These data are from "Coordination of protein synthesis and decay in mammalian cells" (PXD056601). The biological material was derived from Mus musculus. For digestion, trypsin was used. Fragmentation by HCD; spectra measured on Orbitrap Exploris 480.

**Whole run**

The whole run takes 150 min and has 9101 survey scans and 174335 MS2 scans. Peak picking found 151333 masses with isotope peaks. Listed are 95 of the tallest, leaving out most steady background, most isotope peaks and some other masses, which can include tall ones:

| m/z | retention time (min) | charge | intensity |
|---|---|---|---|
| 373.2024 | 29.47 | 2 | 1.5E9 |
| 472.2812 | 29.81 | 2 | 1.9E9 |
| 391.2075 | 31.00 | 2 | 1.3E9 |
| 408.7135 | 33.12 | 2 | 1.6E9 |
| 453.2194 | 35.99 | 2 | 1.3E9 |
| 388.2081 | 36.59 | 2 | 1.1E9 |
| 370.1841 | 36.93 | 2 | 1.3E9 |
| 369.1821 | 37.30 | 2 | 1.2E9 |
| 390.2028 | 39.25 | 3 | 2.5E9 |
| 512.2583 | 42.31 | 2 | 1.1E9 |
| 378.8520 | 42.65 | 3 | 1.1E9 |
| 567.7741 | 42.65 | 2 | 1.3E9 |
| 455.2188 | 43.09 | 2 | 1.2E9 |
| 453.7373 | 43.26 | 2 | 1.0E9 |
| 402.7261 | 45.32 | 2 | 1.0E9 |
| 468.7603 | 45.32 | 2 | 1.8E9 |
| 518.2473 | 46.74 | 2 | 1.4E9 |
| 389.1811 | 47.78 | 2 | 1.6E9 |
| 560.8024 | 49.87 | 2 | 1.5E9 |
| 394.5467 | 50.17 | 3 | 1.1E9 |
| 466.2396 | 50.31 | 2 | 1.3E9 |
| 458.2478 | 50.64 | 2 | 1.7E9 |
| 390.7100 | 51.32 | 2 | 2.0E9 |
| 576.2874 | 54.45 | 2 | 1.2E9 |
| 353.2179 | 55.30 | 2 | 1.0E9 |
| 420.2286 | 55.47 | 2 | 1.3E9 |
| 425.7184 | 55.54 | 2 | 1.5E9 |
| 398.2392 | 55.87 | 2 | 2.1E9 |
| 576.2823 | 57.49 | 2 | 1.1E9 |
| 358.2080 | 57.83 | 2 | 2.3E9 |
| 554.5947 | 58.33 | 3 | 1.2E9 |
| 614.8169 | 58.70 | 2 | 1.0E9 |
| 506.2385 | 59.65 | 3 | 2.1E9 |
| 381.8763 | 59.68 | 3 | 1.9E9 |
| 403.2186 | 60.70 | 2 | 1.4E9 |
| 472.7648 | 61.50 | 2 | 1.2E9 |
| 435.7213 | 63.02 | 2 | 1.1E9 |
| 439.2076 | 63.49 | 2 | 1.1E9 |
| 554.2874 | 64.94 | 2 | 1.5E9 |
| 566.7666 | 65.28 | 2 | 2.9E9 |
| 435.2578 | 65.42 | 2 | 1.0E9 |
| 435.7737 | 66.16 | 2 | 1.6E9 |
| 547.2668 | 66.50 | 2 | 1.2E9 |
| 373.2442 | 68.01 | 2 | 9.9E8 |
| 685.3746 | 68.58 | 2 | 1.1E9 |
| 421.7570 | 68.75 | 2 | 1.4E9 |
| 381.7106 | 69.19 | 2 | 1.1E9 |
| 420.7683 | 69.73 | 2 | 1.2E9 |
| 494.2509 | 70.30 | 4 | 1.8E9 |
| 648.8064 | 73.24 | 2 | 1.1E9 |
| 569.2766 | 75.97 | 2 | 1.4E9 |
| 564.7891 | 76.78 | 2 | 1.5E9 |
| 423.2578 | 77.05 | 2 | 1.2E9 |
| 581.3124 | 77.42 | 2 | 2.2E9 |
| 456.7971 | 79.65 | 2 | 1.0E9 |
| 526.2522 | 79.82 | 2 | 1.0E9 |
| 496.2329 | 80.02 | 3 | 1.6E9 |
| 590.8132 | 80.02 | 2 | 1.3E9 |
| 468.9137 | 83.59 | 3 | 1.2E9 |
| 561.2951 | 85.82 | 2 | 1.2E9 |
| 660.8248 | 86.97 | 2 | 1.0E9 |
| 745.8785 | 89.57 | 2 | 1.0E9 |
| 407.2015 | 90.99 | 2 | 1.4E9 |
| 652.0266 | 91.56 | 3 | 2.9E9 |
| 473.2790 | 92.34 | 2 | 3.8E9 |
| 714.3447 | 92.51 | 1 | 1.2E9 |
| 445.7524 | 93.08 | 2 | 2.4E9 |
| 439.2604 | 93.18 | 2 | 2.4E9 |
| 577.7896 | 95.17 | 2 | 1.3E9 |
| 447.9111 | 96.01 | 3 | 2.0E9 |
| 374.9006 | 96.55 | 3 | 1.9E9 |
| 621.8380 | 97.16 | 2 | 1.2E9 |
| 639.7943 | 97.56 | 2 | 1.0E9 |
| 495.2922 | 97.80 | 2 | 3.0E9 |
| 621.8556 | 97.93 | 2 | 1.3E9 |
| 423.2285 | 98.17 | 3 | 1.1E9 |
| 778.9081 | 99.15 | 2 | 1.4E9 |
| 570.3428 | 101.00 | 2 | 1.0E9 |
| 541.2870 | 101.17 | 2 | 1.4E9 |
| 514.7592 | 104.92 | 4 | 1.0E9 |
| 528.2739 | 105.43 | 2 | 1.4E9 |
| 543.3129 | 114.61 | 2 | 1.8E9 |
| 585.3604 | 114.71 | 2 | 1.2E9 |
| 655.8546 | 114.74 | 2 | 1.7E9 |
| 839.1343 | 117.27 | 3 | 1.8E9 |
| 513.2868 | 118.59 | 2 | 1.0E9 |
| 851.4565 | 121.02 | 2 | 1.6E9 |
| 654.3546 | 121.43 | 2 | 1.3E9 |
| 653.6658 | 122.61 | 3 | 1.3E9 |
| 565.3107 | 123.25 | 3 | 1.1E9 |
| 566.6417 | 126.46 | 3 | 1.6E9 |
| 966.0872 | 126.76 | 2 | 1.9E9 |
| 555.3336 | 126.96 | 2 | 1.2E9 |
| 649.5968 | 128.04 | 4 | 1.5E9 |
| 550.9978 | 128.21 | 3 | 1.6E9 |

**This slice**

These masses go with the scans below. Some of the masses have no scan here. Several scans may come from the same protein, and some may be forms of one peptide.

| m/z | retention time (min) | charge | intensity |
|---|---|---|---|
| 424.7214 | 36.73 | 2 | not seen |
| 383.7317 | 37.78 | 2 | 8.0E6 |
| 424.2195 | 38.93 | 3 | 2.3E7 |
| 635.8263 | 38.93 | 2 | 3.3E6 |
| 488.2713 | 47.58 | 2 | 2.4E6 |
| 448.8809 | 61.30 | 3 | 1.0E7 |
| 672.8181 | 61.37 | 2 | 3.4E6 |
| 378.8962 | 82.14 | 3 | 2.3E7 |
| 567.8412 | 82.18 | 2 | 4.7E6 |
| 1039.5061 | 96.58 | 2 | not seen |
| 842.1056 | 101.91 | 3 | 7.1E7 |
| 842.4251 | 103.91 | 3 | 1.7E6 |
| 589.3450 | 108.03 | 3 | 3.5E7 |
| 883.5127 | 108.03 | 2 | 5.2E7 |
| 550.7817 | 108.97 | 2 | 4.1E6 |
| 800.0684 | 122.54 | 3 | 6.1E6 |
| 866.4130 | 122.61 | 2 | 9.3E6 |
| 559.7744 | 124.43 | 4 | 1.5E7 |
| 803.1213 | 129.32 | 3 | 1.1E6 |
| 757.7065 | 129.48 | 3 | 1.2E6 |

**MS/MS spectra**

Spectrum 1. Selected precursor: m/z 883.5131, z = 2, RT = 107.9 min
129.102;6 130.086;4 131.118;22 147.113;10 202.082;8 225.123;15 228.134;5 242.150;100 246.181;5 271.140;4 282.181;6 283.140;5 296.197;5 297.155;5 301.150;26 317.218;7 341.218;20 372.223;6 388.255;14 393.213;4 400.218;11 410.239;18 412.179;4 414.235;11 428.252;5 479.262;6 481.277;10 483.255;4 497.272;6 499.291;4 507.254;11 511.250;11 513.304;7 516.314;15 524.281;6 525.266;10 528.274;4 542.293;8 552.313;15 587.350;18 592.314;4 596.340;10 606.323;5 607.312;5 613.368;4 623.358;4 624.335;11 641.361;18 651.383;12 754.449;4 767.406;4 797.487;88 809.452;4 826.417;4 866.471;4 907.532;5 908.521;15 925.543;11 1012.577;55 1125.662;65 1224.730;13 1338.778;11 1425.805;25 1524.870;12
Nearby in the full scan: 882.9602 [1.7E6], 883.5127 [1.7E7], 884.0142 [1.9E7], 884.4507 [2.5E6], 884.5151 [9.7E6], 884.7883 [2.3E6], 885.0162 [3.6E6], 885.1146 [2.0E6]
Rank 1: LQVSNVLSQPLAQAAVK 99%
Peak labels: y1 = 147.113, y2 = 246.181, y3 = 317.218, y4 = 388.255, y5 = 516.314, y6 = 587.350, y8 = 797.487, y9 = 925.543, y10 = 1012.577, y11 = 1125.662, y12 = 1224.730, y13 = 1338.778, y14 = 1425.805, y15 = 1524.870, b2 = 242.150, b3 = 341.218, b4 = 428.252, b5 = 542.293, b6 = 641.361, b7 = 754.449, y1-H2O = 129.102, y1-NH3 = 130.086, y5-NH3 = 499.291, y9-NH3 = 908.521, b2-NH3 = 225.123, b4-H2O = 410.239, b5-H2O = 524.281, b5-NH3 = 525.266, b6-NH3 = 624.335, a6 = 613.368, int SN = 202.082, int QV = 228.134, int AQA = 271.140, int PLA = 282.181, int VSN-H2O = 283.140, int VSN = 301.150, int VSNV = 400.218, int SNVL = 414.235, int PLAQA = 481.277, int PLAQAA = 552.313

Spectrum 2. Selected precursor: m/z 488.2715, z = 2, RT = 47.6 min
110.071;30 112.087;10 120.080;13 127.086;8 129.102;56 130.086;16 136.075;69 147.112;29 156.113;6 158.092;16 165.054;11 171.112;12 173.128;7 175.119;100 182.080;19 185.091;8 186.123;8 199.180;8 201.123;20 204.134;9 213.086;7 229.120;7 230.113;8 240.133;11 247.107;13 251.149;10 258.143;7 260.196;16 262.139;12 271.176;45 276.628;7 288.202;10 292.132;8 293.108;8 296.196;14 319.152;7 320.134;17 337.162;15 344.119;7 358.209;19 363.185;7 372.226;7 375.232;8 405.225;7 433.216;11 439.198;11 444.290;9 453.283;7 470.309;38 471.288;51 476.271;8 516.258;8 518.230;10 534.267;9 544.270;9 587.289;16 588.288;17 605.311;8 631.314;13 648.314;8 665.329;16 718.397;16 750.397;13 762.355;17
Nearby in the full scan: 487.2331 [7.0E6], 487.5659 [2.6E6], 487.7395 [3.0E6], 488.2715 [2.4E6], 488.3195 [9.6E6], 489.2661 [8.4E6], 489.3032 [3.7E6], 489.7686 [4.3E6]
Rank 1: EKLELSEK 65%; else SLGIELTDK 15%
The fragments do not clearly separate these candidates.
Peak labels for the leading candidate: y1 = 147.112, y3 = 363.185, y4 = 476.271, y5 = 605.311, y6 = 718.397, b2 = 258.143, y1-H2O = 129.102, y1-NH3 = 130.086, y5-NH3 = 588.288, b2-H2O = 240.133

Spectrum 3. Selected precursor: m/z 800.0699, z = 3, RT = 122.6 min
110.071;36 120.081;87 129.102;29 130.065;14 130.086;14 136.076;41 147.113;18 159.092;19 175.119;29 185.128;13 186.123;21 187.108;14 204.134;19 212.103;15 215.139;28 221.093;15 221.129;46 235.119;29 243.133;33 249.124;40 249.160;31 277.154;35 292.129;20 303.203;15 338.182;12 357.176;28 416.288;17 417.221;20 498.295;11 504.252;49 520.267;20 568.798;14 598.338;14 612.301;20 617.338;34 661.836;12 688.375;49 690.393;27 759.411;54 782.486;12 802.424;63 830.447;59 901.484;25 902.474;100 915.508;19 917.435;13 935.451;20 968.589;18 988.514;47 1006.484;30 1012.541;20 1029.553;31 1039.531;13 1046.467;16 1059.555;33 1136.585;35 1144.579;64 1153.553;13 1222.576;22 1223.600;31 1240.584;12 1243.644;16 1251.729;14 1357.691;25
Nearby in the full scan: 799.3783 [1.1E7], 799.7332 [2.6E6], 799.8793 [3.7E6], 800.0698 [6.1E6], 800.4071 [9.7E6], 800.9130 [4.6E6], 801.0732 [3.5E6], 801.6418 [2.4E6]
Rank 1: KNFESLSEAFSVASAAAALSQNR 99%
Peak labels: y1 = 175.119, y3 = 417.221, y4 = 504.252, y5 = 617.338, y6 = 688.375, y7 = 759.411, y8 = 830.447, y9 = 901.484, y10 = 988.514, y11 = 1059.555, b8 = 935.451, b9 = 1006.484, b10 = 1153.553, b11 = 1240.584, b8-H2O = 917.435, b11-H2O = 1222.576, immonium F = 120.081

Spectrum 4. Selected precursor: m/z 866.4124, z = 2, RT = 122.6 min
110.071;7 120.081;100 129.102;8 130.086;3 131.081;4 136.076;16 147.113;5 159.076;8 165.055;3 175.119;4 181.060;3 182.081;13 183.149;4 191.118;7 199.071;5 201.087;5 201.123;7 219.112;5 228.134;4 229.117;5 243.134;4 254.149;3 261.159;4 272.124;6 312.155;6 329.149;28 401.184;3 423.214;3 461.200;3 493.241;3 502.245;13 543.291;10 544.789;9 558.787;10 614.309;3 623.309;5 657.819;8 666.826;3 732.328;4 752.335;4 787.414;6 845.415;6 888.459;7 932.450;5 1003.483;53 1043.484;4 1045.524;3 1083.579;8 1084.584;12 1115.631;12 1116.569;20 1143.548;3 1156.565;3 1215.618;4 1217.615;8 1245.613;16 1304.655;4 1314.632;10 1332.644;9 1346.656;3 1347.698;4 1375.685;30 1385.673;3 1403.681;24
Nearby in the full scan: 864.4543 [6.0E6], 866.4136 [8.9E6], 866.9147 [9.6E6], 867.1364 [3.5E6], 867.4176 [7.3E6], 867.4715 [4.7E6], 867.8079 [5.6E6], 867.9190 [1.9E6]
Rank 1: ASLDRPFTDLESAFY 99%
Peak labels: y1 = 182.081, y2 = 329.149, b2 = 159.076, b5 = 543.291, b7 = 787.414, b8 = 888.459, b9 = 1003.483, b9(2+) = 502.245, b10 = 1116.569, b10(2+) = 558.787, b11 = 1245.613, b11(2+) = 623.309, b12 = 1332.644, b12(2+) = 666.826, b13 = 1403.681, b3-H2O = 254.149, b9-H2O(2+) = 493.241, b11-H2O(2+) = 614.309, b12-H2O = 1314.632, b12-H2O(2+) = 657.819, b13-H2O = 1385.673, a2 = 131.081, a11 = 1217.615, a12 = 1304.655, a13 = 1375.685, int AF-CO = 191.118, int SL = 201.123, int AF = 219.112, int LD = 229.117, int LE = 243.134, int PFTD = 461.200, immonium F = 120.081, immonium Y = 136.076

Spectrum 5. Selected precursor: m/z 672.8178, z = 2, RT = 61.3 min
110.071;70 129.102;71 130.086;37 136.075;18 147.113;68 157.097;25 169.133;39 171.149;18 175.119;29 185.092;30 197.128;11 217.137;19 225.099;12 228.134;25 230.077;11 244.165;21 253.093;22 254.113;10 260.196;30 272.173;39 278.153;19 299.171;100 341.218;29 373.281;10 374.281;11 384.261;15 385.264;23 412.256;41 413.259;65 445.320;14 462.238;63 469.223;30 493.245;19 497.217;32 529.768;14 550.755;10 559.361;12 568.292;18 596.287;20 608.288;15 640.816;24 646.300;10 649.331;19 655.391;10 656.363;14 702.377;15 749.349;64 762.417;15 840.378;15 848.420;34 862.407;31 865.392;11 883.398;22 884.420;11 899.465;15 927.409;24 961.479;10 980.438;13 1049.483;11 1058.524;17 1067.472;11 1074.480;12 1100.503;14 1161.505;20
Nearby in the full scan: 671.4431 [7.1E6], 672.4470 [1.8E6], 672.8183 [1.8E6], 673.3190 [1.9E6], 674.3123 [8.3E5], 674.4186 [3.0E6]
Rank 1: LMDHVGTEPSMK 99%
Peak labels: y1 = 147.113, y2 = 278.153, y4 = 462.238, y7 = 749.349, y8 = 848.420, y9(2+) = 493.245, y10 = 1100.503, y10(2+) = 550.755, b4 = 497.217, b5 = 596.287, b8 = 883.398, b10 = 1067.472, y1-H2O = 129.102, y1-NH3 = 130.086, b8-H2O = 865.392, a2 = 217.137, a4 = 469.223, a5 = 568.292, immonium H = 110.071

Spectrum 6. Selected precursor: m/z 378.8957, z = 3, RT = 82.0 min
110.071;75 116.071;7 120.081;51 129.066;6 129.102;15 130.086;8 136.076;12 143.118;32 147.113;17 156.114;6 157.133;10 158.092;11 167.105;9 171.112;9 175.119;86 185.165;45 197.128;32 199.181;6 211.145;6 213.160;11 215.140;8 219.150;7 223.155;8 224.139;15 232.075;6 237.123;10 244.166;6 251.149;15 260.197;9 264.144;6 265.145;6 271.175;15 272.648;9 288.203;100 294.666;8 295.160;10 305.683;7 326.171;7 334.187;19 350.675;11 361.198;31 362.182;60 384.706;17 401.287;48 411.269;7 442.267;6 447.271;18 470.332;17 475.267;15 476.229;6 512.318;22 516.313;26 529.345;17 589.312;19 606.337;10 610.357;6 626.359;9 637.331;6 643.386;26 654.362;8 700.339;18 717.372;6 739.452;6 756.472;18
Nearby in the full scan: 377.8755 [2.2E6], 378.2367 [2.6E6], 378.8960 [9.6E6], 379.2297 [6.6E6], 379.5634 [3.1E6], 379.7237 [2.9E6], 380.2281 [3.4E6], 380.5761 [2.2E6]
Rank 1: QLHLNQLIR 99%
Peak labels: y1 = 175.119, y2 = 288.203, y3 = 401.287, y4 = 529.345, y5 = 643.386, y6 = 756.472, y7(2+) = 447.271, b5 = 606.337, y1-NH3 = 158.092, y2-NH3 = 271.175, y4-NH3 = 512.318, y5-NH3 = 626.359, y6-NH3 = 739.452, b2-H2O = 224.139, b3-H2O = 361.198, b3-NH3 = 362.182, b4-NH3 = 475.267, b5-NH3 = 589.312, b5-H2O(2+) = 294.666, b5-NH3(2+) = 295.160, b6-NH3 = 717.372, int LH-CO = 223.155, int LH = 251.149, immonium H = 110.071

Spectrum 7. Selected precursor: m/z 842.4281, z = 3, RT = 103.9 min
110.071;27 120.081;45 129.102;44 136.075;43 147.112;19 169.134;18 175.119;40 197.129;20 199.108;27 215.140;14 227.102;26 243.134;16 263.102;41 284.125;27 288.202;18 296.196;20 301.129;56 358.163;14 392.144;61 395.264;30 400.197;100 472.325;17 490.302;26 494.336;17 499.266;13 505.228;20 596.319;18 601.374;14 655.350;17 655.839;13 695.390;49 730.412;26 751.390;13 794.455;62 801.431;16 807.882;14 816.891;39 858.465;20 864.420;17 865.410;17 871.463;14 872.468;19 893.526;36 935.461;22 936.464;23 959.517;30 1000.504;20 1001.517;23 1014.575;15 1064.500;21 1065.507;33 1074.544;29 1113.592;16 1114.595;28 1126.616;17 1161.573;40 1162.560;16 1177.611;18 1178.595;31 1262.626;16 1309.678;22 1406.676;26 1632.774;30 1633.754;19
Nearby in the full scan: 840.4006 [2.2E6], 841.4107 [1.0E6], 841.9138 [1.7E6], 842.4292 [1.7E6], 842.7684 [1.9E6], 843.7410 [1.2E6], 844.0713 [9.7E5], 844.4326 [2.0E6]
Rank 1: YHVPVVVVPEGSTSDTQEQ(+0.98)AILR 98%
Peak labels: y1 = 175.119, y2 = 288.202, y4 = 472.325, y5 = 601.374, y6 = 730.412, y7 = 858.465, y8 = 959.517, y9 = 1074.544, y10 = 1161.573, y11 = 1262.626, y13 = 1406.676, y15 = 1632.774, y15(2+) = 816.891, b2 = 301.129, b3 = 400.197, b5 = 596.319, b6 = 695.390, b7 = 794.455, b8 = 893.526, y15-H2O(2+) = 807.882, int VP-CO = 169.134, int VP = 197.129, int PE-CO = 199.108, int PE = 227.102, int PEG = 284.125, int VPV = 296.196, int VPVV = 395.264, int PVVVV = 494.336, immonium H = 110.071, immonium Y = 136.075

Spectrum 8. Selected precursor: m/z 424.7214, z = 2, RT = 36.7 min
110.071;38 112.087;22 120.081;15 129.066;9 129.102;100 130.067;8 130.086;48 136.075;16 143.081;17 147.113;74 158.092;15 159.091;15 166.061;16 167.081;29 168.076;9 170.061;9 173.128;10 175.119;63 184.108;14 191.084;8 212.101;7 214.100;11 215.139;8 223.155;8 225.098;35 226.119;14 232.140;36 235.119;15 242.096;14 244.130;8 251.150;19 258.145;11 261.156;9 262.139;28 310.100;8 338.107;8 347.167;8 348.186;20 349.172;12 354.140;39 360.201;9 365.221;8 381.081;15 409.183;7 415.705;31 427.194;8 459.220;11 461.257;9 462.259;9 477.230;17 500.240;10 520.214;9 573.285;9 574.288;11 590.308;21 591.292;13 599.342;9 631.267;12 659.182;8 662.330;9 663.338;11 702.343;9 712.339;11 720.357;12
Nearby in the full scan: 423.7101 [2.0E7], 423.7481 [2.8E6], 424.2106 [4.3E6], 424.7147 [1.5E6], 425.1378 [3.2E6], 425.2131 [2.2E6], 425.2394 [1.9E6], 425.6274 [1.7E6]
Rank 1: KEEVSEK 90%
Peak labels: y1 = 147.113, y4 = 462.259, y5 = 591.292, b2 = 258.145, b5 = 573.285, b6 = 702.343, y1-H2O = 129.102, y1-NH3 = 130.086, b4-NH3(2+) = 235.119

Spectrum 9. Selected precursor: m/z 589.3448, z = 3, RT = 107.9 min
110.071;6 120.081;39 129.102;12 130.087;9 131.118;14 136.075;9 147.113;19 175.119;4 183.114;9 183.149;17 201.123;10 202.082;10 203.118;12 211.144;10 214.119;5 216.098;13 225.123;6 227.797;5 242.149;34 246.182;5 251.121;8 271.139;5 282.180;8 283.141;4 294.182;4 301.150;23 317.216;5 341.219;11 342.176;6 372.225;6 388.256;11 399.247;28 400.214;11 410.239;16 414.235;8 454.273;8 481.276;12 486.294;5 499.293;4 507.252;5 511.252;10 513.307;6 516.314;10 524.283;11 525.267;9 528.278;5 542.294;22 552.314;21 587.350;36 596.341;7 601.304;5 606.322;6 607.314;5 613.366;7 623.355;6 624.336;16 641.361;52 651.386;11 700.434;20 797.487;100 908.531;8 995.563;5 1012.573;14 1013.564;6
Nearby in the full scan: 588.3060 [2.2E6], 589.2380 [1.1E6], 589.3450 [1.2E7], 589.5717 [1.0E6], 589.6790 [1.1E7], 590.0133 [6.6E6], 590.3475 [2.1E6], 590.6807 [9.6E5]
Same neutral mass as scan 1, at another charge and at about the same time. Recurring here: scan 1's y1, y2, y3, y4, y5, y6, y8 and y10.
Rank 1: LQVSNVLSQPLAQAAVK 99%
Peak labels: y1 = 147.113, y2 = 246.182, y3 = 317.216, y4 = 388.256, y5 = 516.314, y6 = 587.350, y6(2+) = 294.182, y7 = 700.434, y8 = 797.487, y8(2+) = 399.247, y10 = 1012.573, b2 = 242.149, b3 = 341.219, b5 = 542.294, b6 = 641.361, y1-H2O = 129.102, y1-NH3 = 130.087, b2-NH3 = 225.123, b4-H2O = 410.239, b5-H2O = 524.283, b5-NH3 = 525.267, b6-H2O = 623.355, b6-NH3 = 624.336, a6 = 613.366, int LS-H2O = 183.114, int PL-CO = 183.149, int LS = 201.123, int SN = 202.082, int PL = 211.144, int NV = 214.119, int SQ = 216.098, int AQA = 271.139, int PLA = 282.180, int VSN-H2O = 283.141, int VSN = 301.150, int AQAA = 342.176, int SNVL = 414.235, int PLAQA = 481.276, int PLAQAA = 552.314

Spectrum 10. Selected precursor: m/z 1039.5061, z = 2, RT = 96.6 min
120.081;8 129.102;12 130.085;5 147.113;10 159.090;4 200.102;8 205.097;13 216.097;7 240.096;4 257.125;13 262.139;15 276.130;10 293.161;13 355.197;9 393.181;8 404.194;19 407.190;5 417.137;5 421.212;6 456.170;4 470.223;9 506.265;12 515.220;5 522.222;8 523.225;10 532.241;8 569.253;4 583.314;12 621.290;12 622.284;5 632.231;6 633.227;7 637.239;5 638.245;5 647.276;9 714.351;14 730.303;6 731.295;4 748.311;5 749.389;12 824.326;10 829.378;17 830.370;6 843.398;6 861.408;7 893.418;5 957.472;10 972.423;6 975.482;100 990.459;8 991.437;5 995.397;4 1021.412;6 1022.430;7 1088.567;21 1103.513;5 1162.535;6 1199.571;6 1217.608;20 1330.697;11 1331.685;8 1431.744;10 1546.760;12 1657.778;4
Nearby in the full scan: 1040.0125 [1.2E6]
Rank 1: FGAQQDTIEIPEKDLMDK 99%
Peak labels: y1 = 147.113, y2 = 262.139, y3 = 393.181, y4 = 506.265, y5 = 621.290, y6 = 749.389, y8 = 975.482, y9 = 1088.567, y10 = 1217.608, y11 = 1330.697, y12 = 1431.744, y13 = 1546.760, b2 = 205.097, b3 = 276.130, b4 = 404.194, b6 = 647.276, b8 = 861.408, b9 = 990.459, y1-H2O = 129.102, y1-NH3 = 130.085, y8-H2O = 957.472, y14-NH3 = 1657.778, b5-NH3 = 515.220, b7-NH3 = 731.295, b8-H2O = 843.398, int AQ = 200.102, int QQ = 257.125, int PEK = 355.197, int PEKD = 470.223, int PEKDLM = 714.351, immonium F = 120.081

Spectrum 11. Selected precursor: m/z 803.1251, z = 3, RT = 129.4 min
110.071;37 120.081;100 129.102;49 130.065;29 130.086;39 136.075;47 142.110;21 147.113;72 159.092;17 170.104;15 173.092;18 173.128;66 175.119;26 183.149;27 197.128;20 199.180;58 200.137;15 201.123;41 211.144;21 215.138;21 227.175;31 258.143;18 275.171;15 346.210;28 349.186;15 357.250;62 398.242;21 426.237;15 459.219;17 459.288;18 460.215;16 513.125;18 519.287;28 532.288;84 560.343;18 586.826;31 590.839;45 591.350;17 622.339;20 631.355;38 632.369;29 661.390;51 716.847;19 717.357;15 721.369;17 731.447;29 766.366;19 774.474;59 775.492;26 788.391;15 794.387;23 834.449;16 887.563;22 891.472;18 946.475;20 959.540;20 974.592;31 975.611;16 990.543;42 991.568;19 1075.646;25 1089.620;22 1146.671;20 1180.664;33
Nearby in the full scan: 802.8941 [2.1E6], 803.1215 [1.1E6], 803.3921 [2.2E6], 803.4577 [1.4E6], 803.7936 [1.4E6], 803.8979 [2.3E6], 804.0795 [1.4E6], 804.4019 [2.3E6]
Rank 1: LLNDQHLGVVTAATSLITTLAQK 99%
Peak labels: y1 = 147.113, y2 = 275.171, y3 = 346.210, y4 = 459.288, y5 = 560.343, y6 = 661.390, y7 = 774.474, y8 = 887.563, y9 = 974.592, y10 = 1075.646, y11 = 1146.671, b2 = 227.175, b6 = 721.369, b7 = 834.449, b8 = 891.472, b9 = 990.543, b10 = 1089.620, b12(2+) = 631.355, y1-H2O = 129.102, y1-NH3 = 130.086, y2-NH3 = 258.143, b11-H2O(2+) = 586.826, b12-H2O(2+) = 622.339, a2 = 199.180, immonium H = 110.071

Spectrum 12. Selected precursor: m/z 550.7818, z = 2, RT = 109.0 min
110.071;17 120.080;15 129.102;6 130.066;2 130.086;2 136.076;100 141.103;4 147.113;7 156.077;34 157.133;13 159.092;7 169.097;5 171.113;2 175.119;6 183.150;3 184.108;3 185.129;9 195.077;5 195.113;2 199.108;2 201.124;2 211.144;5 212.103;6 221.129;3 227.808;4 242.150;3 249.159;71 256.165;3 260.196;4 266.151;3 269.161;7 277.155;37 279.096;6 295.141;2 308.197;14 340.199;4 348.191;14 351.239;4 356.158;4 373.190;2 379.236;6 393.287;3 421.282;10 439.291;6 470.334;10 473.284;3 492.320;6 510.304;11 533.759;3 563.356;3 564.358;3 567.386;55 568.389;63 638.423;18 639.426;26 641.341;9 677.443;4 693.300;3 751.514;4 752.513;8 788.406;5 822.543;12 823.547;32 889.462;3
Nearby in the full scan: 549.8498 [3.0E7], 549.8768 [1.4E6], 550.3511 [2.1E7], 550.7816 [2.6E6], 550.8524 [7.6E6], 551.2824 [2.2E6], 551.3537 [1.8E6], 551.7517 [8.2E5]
Rank 1: NPTFMGLALH 95%
Peak labels: y1 = 156.077, y2 = 269.161, y3 = 340.199, y5 = 510.304, y6 = 641.341, y7 = 788.406, y8 = 889.462, b2 = 212.103, b2-NH3 = 195.077, b3-H2O = 295.141, a2 = 184.108, immonium H = 110.071, immonium F = 120.080

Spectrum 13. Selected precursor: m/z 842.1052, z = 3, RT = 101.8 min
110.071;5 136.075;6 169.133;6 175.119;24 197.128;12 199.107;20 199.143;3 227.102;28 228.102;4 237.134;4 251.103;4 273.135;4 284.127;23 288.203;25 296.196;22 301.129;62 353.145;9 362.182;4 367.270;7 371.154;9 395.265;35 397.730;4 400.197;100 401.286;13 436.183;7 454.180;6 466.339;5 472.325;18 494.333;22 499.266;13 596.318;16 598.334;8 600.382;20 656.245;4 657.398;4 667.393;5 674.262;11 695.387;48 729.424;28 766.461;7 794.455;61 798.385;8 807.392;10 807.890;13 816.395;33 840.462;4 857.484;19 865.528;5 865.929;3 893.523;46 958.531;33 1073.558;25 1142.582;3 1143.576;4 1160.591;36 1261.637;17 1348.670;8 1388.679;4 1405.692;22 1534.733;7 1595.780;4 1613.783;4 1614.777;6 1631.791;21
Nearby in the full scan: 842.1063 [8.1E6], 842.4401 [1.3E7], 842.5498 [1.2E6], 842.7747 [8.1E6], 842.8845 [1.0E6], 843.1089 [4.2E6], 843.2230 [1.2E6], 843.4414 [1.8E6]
Compared with scan 7, this peptide measures about 0.97 Da lighter. Recurring here: scan 7's b3, b5, b6, b7, b8, y1, y2 and y4. Shifted by that mass: that scan's y7 to 857.484, y8 to 958.531, y9 to 1073.558, y10 to 1160.591, y11 to 1261.637.
Rank 1: YHVPVVVVPEGSTSDTQEQAILR 99%
Peak labels: y1 = 175.119, y2 = 288.203, y3 = 401.286, y4 = 472.325, y5 = 600.382, y6 = 729.424, y7 = 857.484, y8 = 958.531, y9 = 1073.558, y10 = 1160.591, y11 = 1261.637, y12 = 1348.670, y13 = 1405.692, y14 = 1534.733, y15 = 1631.791, y15(2+) = 816.395, y16(2+) = 865.929, b2 = 301.129, b3 = 400.197, b5 = 596.318, b6 = 695.387, b7 = 794.455, b7(2+) = 397.730, b8 = 893.523, y7-NH3 = 840.462, y10-H2O = 1142.582, y15-H2O = 1613.783, y15-H2O(2+) = 807.392, y15-NH3(2+) = 807.890, a2 = 273.135, a6 = 667.393, a7 = 766.461, a8 = 865.528, int VP-CO = 169.133, int VP = 197.128, int PE-CO = 199.107, int VV = 199.143, int PE = 227.102, int HV = 237.134, int VPV = 296.196, int PEGS = 371.154, int VPVV = 395.265, int PVVVV = 494.333, immonium H = 110.071, immonium Y = 136.075, y10-H2O isotope = 1143.576, y15-H2O isotope = 1614.777

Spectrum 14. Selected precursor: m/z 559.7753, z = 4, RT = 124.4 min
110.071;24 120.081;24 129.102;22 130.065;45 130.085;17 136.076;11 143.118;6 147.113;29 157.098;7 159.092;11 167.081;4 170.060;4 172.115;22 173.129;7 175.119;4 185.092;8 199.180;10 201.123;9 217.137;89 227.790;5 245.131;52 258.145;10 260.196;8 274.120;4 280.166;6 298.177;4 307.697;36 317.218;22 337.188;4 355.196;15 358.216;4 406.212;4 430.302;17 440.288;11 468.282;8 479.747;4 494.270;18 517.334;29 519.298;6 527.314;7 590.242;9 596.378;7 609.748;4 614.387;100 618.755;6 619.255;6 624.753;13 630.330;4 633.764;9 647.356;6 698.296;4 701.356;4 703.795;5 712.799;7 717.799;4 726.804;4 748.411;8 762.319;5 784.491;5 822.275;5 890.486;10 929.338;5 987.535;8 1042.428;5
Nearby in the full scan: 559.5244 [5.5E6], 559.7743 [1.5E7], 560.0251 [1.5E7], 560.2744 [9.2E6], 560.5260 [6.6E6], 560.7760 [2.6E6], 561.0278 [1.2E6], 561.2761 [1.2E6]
Rank 1: MLISSEDVLHSW(+15.99)AVPSLGLK, carrying a calcium ion in place of two protons (+37.947 Da) at an undetermined site 50%; else MLISSEDVLH(+15.99)SWAVPSLGLK with a calcium ion in place of two protons (+37.947 Da); the site is not settled 35%; else M(+15.99)LISSEDVLHSWAVPSLGLK plus a calcium ion in place of two protons (+37.947 Da), site not determined 5%
Same sequence; the site is what is uncertain.
Peak labels for the leading candidate: y1 = 147.113, y2 = 260.196, y3 = 317.218, y4 = 430.302, y5 = 517.334, y6 = 614.387, y6(2+) = 307.697, y8 = 784.491, b2 = 245.131, b3 = 358.216, b12(2+) = 726.804, y1-H2O = 129.102, y1-NH3 = 130.085, y6-H2O = 596.378, b12-H2O(2+) = 717.799, a2 = 217.137, int PS-CO = 157.098, int PS-H2O = 167.081, int IS-CO = 173.129, int PS = 185.092, int IS = 201.123, int SLG = 258.145, int W(+15.99)A = 274.120, int PSL-H2O = 280.166, int PSL = 298.177, int AVPS = 355.196, int PSLGL = 468.282, immonium H = 110.071, immonium W = 159.092

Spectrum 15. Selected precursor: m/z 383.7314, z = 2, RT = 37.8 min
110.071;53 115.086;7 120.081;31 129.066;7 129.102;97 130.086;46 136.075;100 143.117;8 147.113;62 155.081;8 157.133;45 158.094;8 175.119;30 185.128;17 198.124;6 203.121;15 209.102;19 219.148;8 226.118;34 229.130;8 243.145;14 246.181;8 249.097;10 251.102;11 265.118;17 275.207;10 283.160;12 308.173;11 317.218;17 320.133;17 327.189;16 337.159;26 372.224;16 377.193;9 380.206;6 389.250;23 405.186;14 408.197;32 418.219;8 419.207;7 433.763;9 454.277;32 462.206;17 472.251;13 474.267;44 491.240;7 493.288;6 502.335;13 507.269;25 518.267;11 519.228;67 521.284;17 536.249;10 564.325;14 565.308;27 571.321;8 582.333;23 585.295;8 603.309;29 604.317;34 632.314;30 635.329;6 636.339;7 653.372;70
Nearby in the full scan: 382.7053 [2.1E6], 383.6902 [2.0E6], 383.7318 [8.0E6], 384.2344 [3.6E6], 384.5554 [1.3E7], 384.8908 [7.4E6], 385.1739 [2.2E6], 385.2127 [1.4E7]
Rank 1: LAQHAVK 99%
Peak labels: y1 = 147.113, y2 = 246.181, y3 = 317.218, y4 = 454.277, y5 = 582.333, y6 = 653.372, y6(2+) = 327.189, b2 = 185.128, b5 = 521.284, y1-H2O = 129.102, y1-NH3 = 130.086, y5-NH3 = 565.308, y5-NH3(2+) = 283.160, y6-NH3 = 636.339, a2 = 157.133, a5 = 493.288, int HAV = 308.173, int AQH = 337.159, int AQHA = 408.197, immonium H = 110.071

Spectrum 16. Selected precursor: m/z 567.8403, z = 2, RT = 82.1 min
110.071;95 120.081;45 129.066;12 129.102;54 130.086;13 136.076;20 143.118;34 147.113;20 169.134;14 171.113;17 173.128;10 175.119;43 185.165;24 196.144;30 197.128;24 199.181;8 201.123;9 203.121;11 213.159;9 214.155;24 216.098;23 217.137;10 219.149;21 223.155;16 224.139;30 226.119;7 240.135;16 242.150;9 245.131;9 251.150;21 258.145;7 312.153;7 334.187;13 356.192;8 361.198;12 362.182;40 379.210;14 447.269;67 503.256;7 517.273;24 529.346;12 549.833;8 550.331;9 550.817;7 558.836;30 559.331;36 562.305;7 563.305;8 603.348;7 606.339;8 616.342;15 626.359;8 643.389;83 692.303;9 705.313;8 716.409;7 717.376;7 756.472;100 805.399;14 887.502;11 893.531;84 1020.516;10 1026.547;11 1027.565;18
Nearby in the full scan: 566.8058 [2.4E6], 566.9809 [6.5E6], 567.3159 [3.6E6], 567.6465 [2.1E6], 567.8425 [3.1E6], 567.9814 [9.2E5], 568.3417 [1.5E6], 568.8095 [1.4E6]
The same neutral mass as scan 6, at another charge and at about the same time. The peaks in common include scan 6's b5, y1, y4, y5, y6 and y7(2+).
Rank 1: QLHLNQLIR 99%
Peak labels: y1 = 175.119, y4 = 529.346, y5 = 643.389, y6 = 756.472, y7 = 893.531, y7(2+) = 447.269, b2 = 242.150, b3 = 379.210, b5 = 606.339, y5-NH3 = 626.359, b2-H2O = 224.139, b3-H2O = 361.198, b3-NH3 = 362.182, a2 = 214.155, prec-H2O(2+) = 558.836, prec-NH3(2+) = 559.331, int LH-CO = 223.155, int LH = 251.150, int LNQ = 356.192, immonium H = 110.071

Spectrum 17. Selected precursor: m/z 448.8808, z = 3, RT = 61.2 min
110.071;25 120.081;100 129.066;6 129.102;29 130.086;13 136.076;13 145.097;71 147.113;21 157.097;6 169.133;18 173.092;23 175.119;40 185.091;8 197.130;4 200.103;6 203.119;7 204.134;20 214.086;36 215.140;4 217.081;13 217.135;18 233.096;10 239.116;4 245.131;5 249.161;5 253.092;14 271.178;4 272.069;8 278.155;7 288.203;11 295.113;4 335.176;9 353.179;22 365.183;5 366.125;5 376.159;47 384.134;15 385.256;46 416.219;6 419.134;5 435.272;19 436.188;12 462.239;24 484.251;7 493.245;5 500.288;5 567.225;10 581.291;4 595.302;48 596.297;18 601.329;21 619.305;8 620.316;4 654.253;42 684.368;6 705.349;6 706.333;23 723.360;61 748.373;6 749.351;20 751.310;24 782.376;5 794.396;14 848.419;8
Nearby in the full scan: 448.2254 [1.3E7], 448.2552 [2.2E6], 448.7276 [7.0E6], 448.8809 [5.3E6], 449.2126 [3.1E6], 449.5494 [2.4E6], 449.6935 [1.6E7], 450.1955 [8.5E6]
The same neutral mass as scan 5, at another charge and at about the same time. Shared peaks include that scan's b5, y1, y2, y4, y7, y8 and y9(2+).
Rank 1: LMDHVGTEPSMK 99%
Peak labels: y1 = 147.113, y2 = 278.155, y3 = 365.183, y4 = 462.239, y7 = 749.351, y8 = 848.419, y9(2+) = 493.245, b2 = 245.131, b5 = 596.297, y1-H2O = 129.102, y1-NH3 = 130.086, a2 = 217.135, immonium H = 110.071
Another precursor seems to contribute: TAQC(+57.02)FLR/2 at m/z 448.22, with b2 = 173.092, y1 = 175.119, y2 = 288.203, y3 = 435.272, y4 = 595.302, y5 = 723.360, y6 = 794.396

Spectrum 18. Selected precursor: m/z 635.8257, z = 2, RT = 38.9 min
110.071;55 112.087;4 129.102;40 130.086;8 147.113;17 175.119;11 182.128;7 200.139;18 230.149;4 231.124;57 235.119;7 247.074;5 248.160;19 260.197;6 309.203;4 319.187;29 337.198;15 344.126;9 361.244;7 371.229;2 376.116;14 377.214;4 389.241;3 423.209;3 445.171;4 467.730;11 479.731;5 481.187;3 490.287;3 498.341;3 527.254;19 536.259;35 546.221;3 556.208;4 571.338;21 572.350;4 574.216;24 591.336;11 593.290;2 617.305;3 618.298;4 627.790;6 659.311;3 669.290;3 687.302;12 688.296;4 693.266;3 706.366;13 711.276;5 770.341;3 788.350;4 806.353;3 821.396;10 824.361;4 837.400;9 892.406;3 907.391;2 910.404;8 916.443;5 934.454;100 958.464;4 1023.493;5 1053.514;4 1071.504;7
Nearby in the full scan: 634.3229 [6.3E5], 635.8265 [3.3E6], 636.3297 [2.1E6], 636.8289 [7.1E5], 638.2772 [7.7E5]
Rank 1: AKHPMDTEITK 99%
Peak labels: y1 = 147.113, y2 = 248.160, y3 = 361.244, y4 = 490.287, y5 = 591.336, y6 = 706.366, y7 = 837.400, y8 = 934.454, y8(2+) = 467.730, y9 = 1071.504, y9(2+) = 536.259, b2 = 200.139, b3 = 337.198, b8 = 910.404, b9 = 1023.493, y1-H2O = 129.102, y1-NH3 = 130.086, y2-H2O = 230.149, y8-H2O = 916.443, y9-H2O(2+) = 527.254, b2-H2O = 182.128, b3-H2O = 319.187, a3 = 309.203, int HP = 235.119, int MD = 247.074, int PMD = 344.126, int PMDT = 445.171, int HPMD = 481.187, int PMDTE = 574.216, int PMDTEI = 687.302, immonium H = 110.071

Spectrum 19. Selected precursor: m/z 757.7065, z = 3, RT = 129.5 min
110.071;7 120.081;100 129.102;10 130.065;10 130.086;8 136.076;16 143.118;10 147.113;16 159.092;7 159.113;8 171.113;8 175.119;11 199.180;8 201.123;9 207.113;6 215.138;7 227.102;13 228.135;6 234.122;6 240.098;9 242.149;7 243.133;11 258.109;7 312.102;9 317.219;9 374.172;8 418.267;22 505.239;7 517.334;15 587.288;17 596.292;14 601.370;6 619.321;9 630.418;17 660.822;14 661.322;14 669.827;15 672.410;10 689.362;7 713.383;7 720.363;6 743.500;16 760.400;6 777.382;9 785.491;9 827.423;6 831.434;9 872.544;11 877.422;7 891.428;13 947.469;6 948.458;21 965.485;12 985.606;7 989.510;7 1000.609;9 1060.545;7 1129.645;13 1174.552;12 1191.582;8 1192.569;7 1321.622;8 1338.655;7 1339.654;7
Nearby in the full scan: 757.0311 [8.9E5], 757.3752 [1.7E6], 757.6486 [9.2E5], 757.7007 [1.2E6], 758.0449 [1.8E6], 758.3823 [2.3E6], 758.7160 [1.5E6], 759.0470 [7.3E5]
Rank 1: NFESLSEAFSVASAAAALSQN(+0.98)R 50%; else NFESLSEAFSVASAAAALSQ(+0.98)NR 35%
Same sequence; the site is what is uncertain.
Peak labels for the leading candidate: y1 = 175.119, y4 = 505.239, y6 = 689.362, y7 = 760.400, y8 = 831.434, y10 = 989.510, y11 = 1060.545, a2 = 234.122, immonium F = 120.081

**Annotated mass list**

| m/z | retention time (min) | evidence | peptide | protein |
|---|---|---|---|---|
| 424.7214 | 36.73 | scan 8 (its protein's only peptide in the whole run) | KEEVSEK | Sptbn4 (rests on one peptide) |
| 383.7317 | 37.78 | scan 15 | LAQHAVK | Rpn2 |
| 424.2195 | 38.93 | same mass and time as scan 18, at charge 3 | AKHPMDTEITK | Ap2a2 |
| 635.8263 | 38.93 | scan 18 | AKHPMDTEITK | Ap2a2 |
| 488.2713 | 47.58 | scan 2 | EKLELSEK (uncertain) | - |
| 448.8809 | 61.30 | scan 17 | LMDHVGTEPSMK | Rpn2 |
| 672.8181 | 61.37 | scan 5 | LMDHVGTEPSMK | Rpn2 |
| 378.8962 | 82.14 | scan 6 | QLHLNQLIR | Mcm2 |
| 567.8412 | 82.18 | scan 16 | QLHLNQLIR | Mcm2 |
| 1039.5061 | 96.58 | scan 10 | FGAQQDTIEIPEKDLMDK | Mcm2 |
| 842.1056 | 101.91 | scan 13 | YHVPVVVVPEGSTSDTQEQAILR | Rpn2 |
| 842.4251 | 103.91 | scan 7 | YHVPVVVVPEGSTSDTQEQ(+0.98)AILR | Rpn2 |
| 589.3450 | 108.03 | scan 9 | LQVSNVLSQPLAQAAVK | Rpn2 |
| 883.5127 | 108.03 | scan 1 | LQVSNVLSQPLAQAAVK | Rpn2 |
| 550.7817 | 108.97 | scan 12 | NPTFMGLALH | Ap2a2 |
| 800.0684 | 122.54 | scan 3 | KNFESLSEAFSVASAAAALSQNR | Rpn2 |
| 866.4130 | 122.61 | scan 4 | ASLDRPFTDLESAFY | Rpn2 |
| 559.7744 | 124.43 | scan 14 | MLISSEDVLHSW(+15.99)AVPSLGLK and a calcium ion in place of two protons (+37.947 Da), position not fixed by the fragments (site uncertain) | Mtco2 |
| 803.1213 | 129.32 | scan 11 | LLNDQHLGVVTAATSLITTLAQK | Ap2a2 |
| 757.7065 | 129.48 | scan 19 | NFESLSEAFSVASAAAALSQN(+0.98)R (site uncertain) | Rpn2 |

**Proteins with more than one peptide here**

- Scans 1, 3, 4, 5, 7, 9, 13, 15, 17 and 19: 7 peptides of Dolichyl-diphosphooligosaccharide--protein glycosyltransferase subunit 2 (Rpn2, Q9DBG6). These scans cover residues 39-53, 218-229, 244-306 and 621-627 of its 631 residues.
- Scans 6, 10 and 16: 2 peptides of DNA replication licensing factor MCM2 (Mcm2, P97310). These scans cover residues 299-307 and 851-868 of its 904 residues.
- Scans 11, 12 and 18: 3 peptides of AP-2 complex subunit alpha-2 (Ap2a2, P17427). These scans cover residues 124-133, 195-217 and 856-866 of its 938 residues.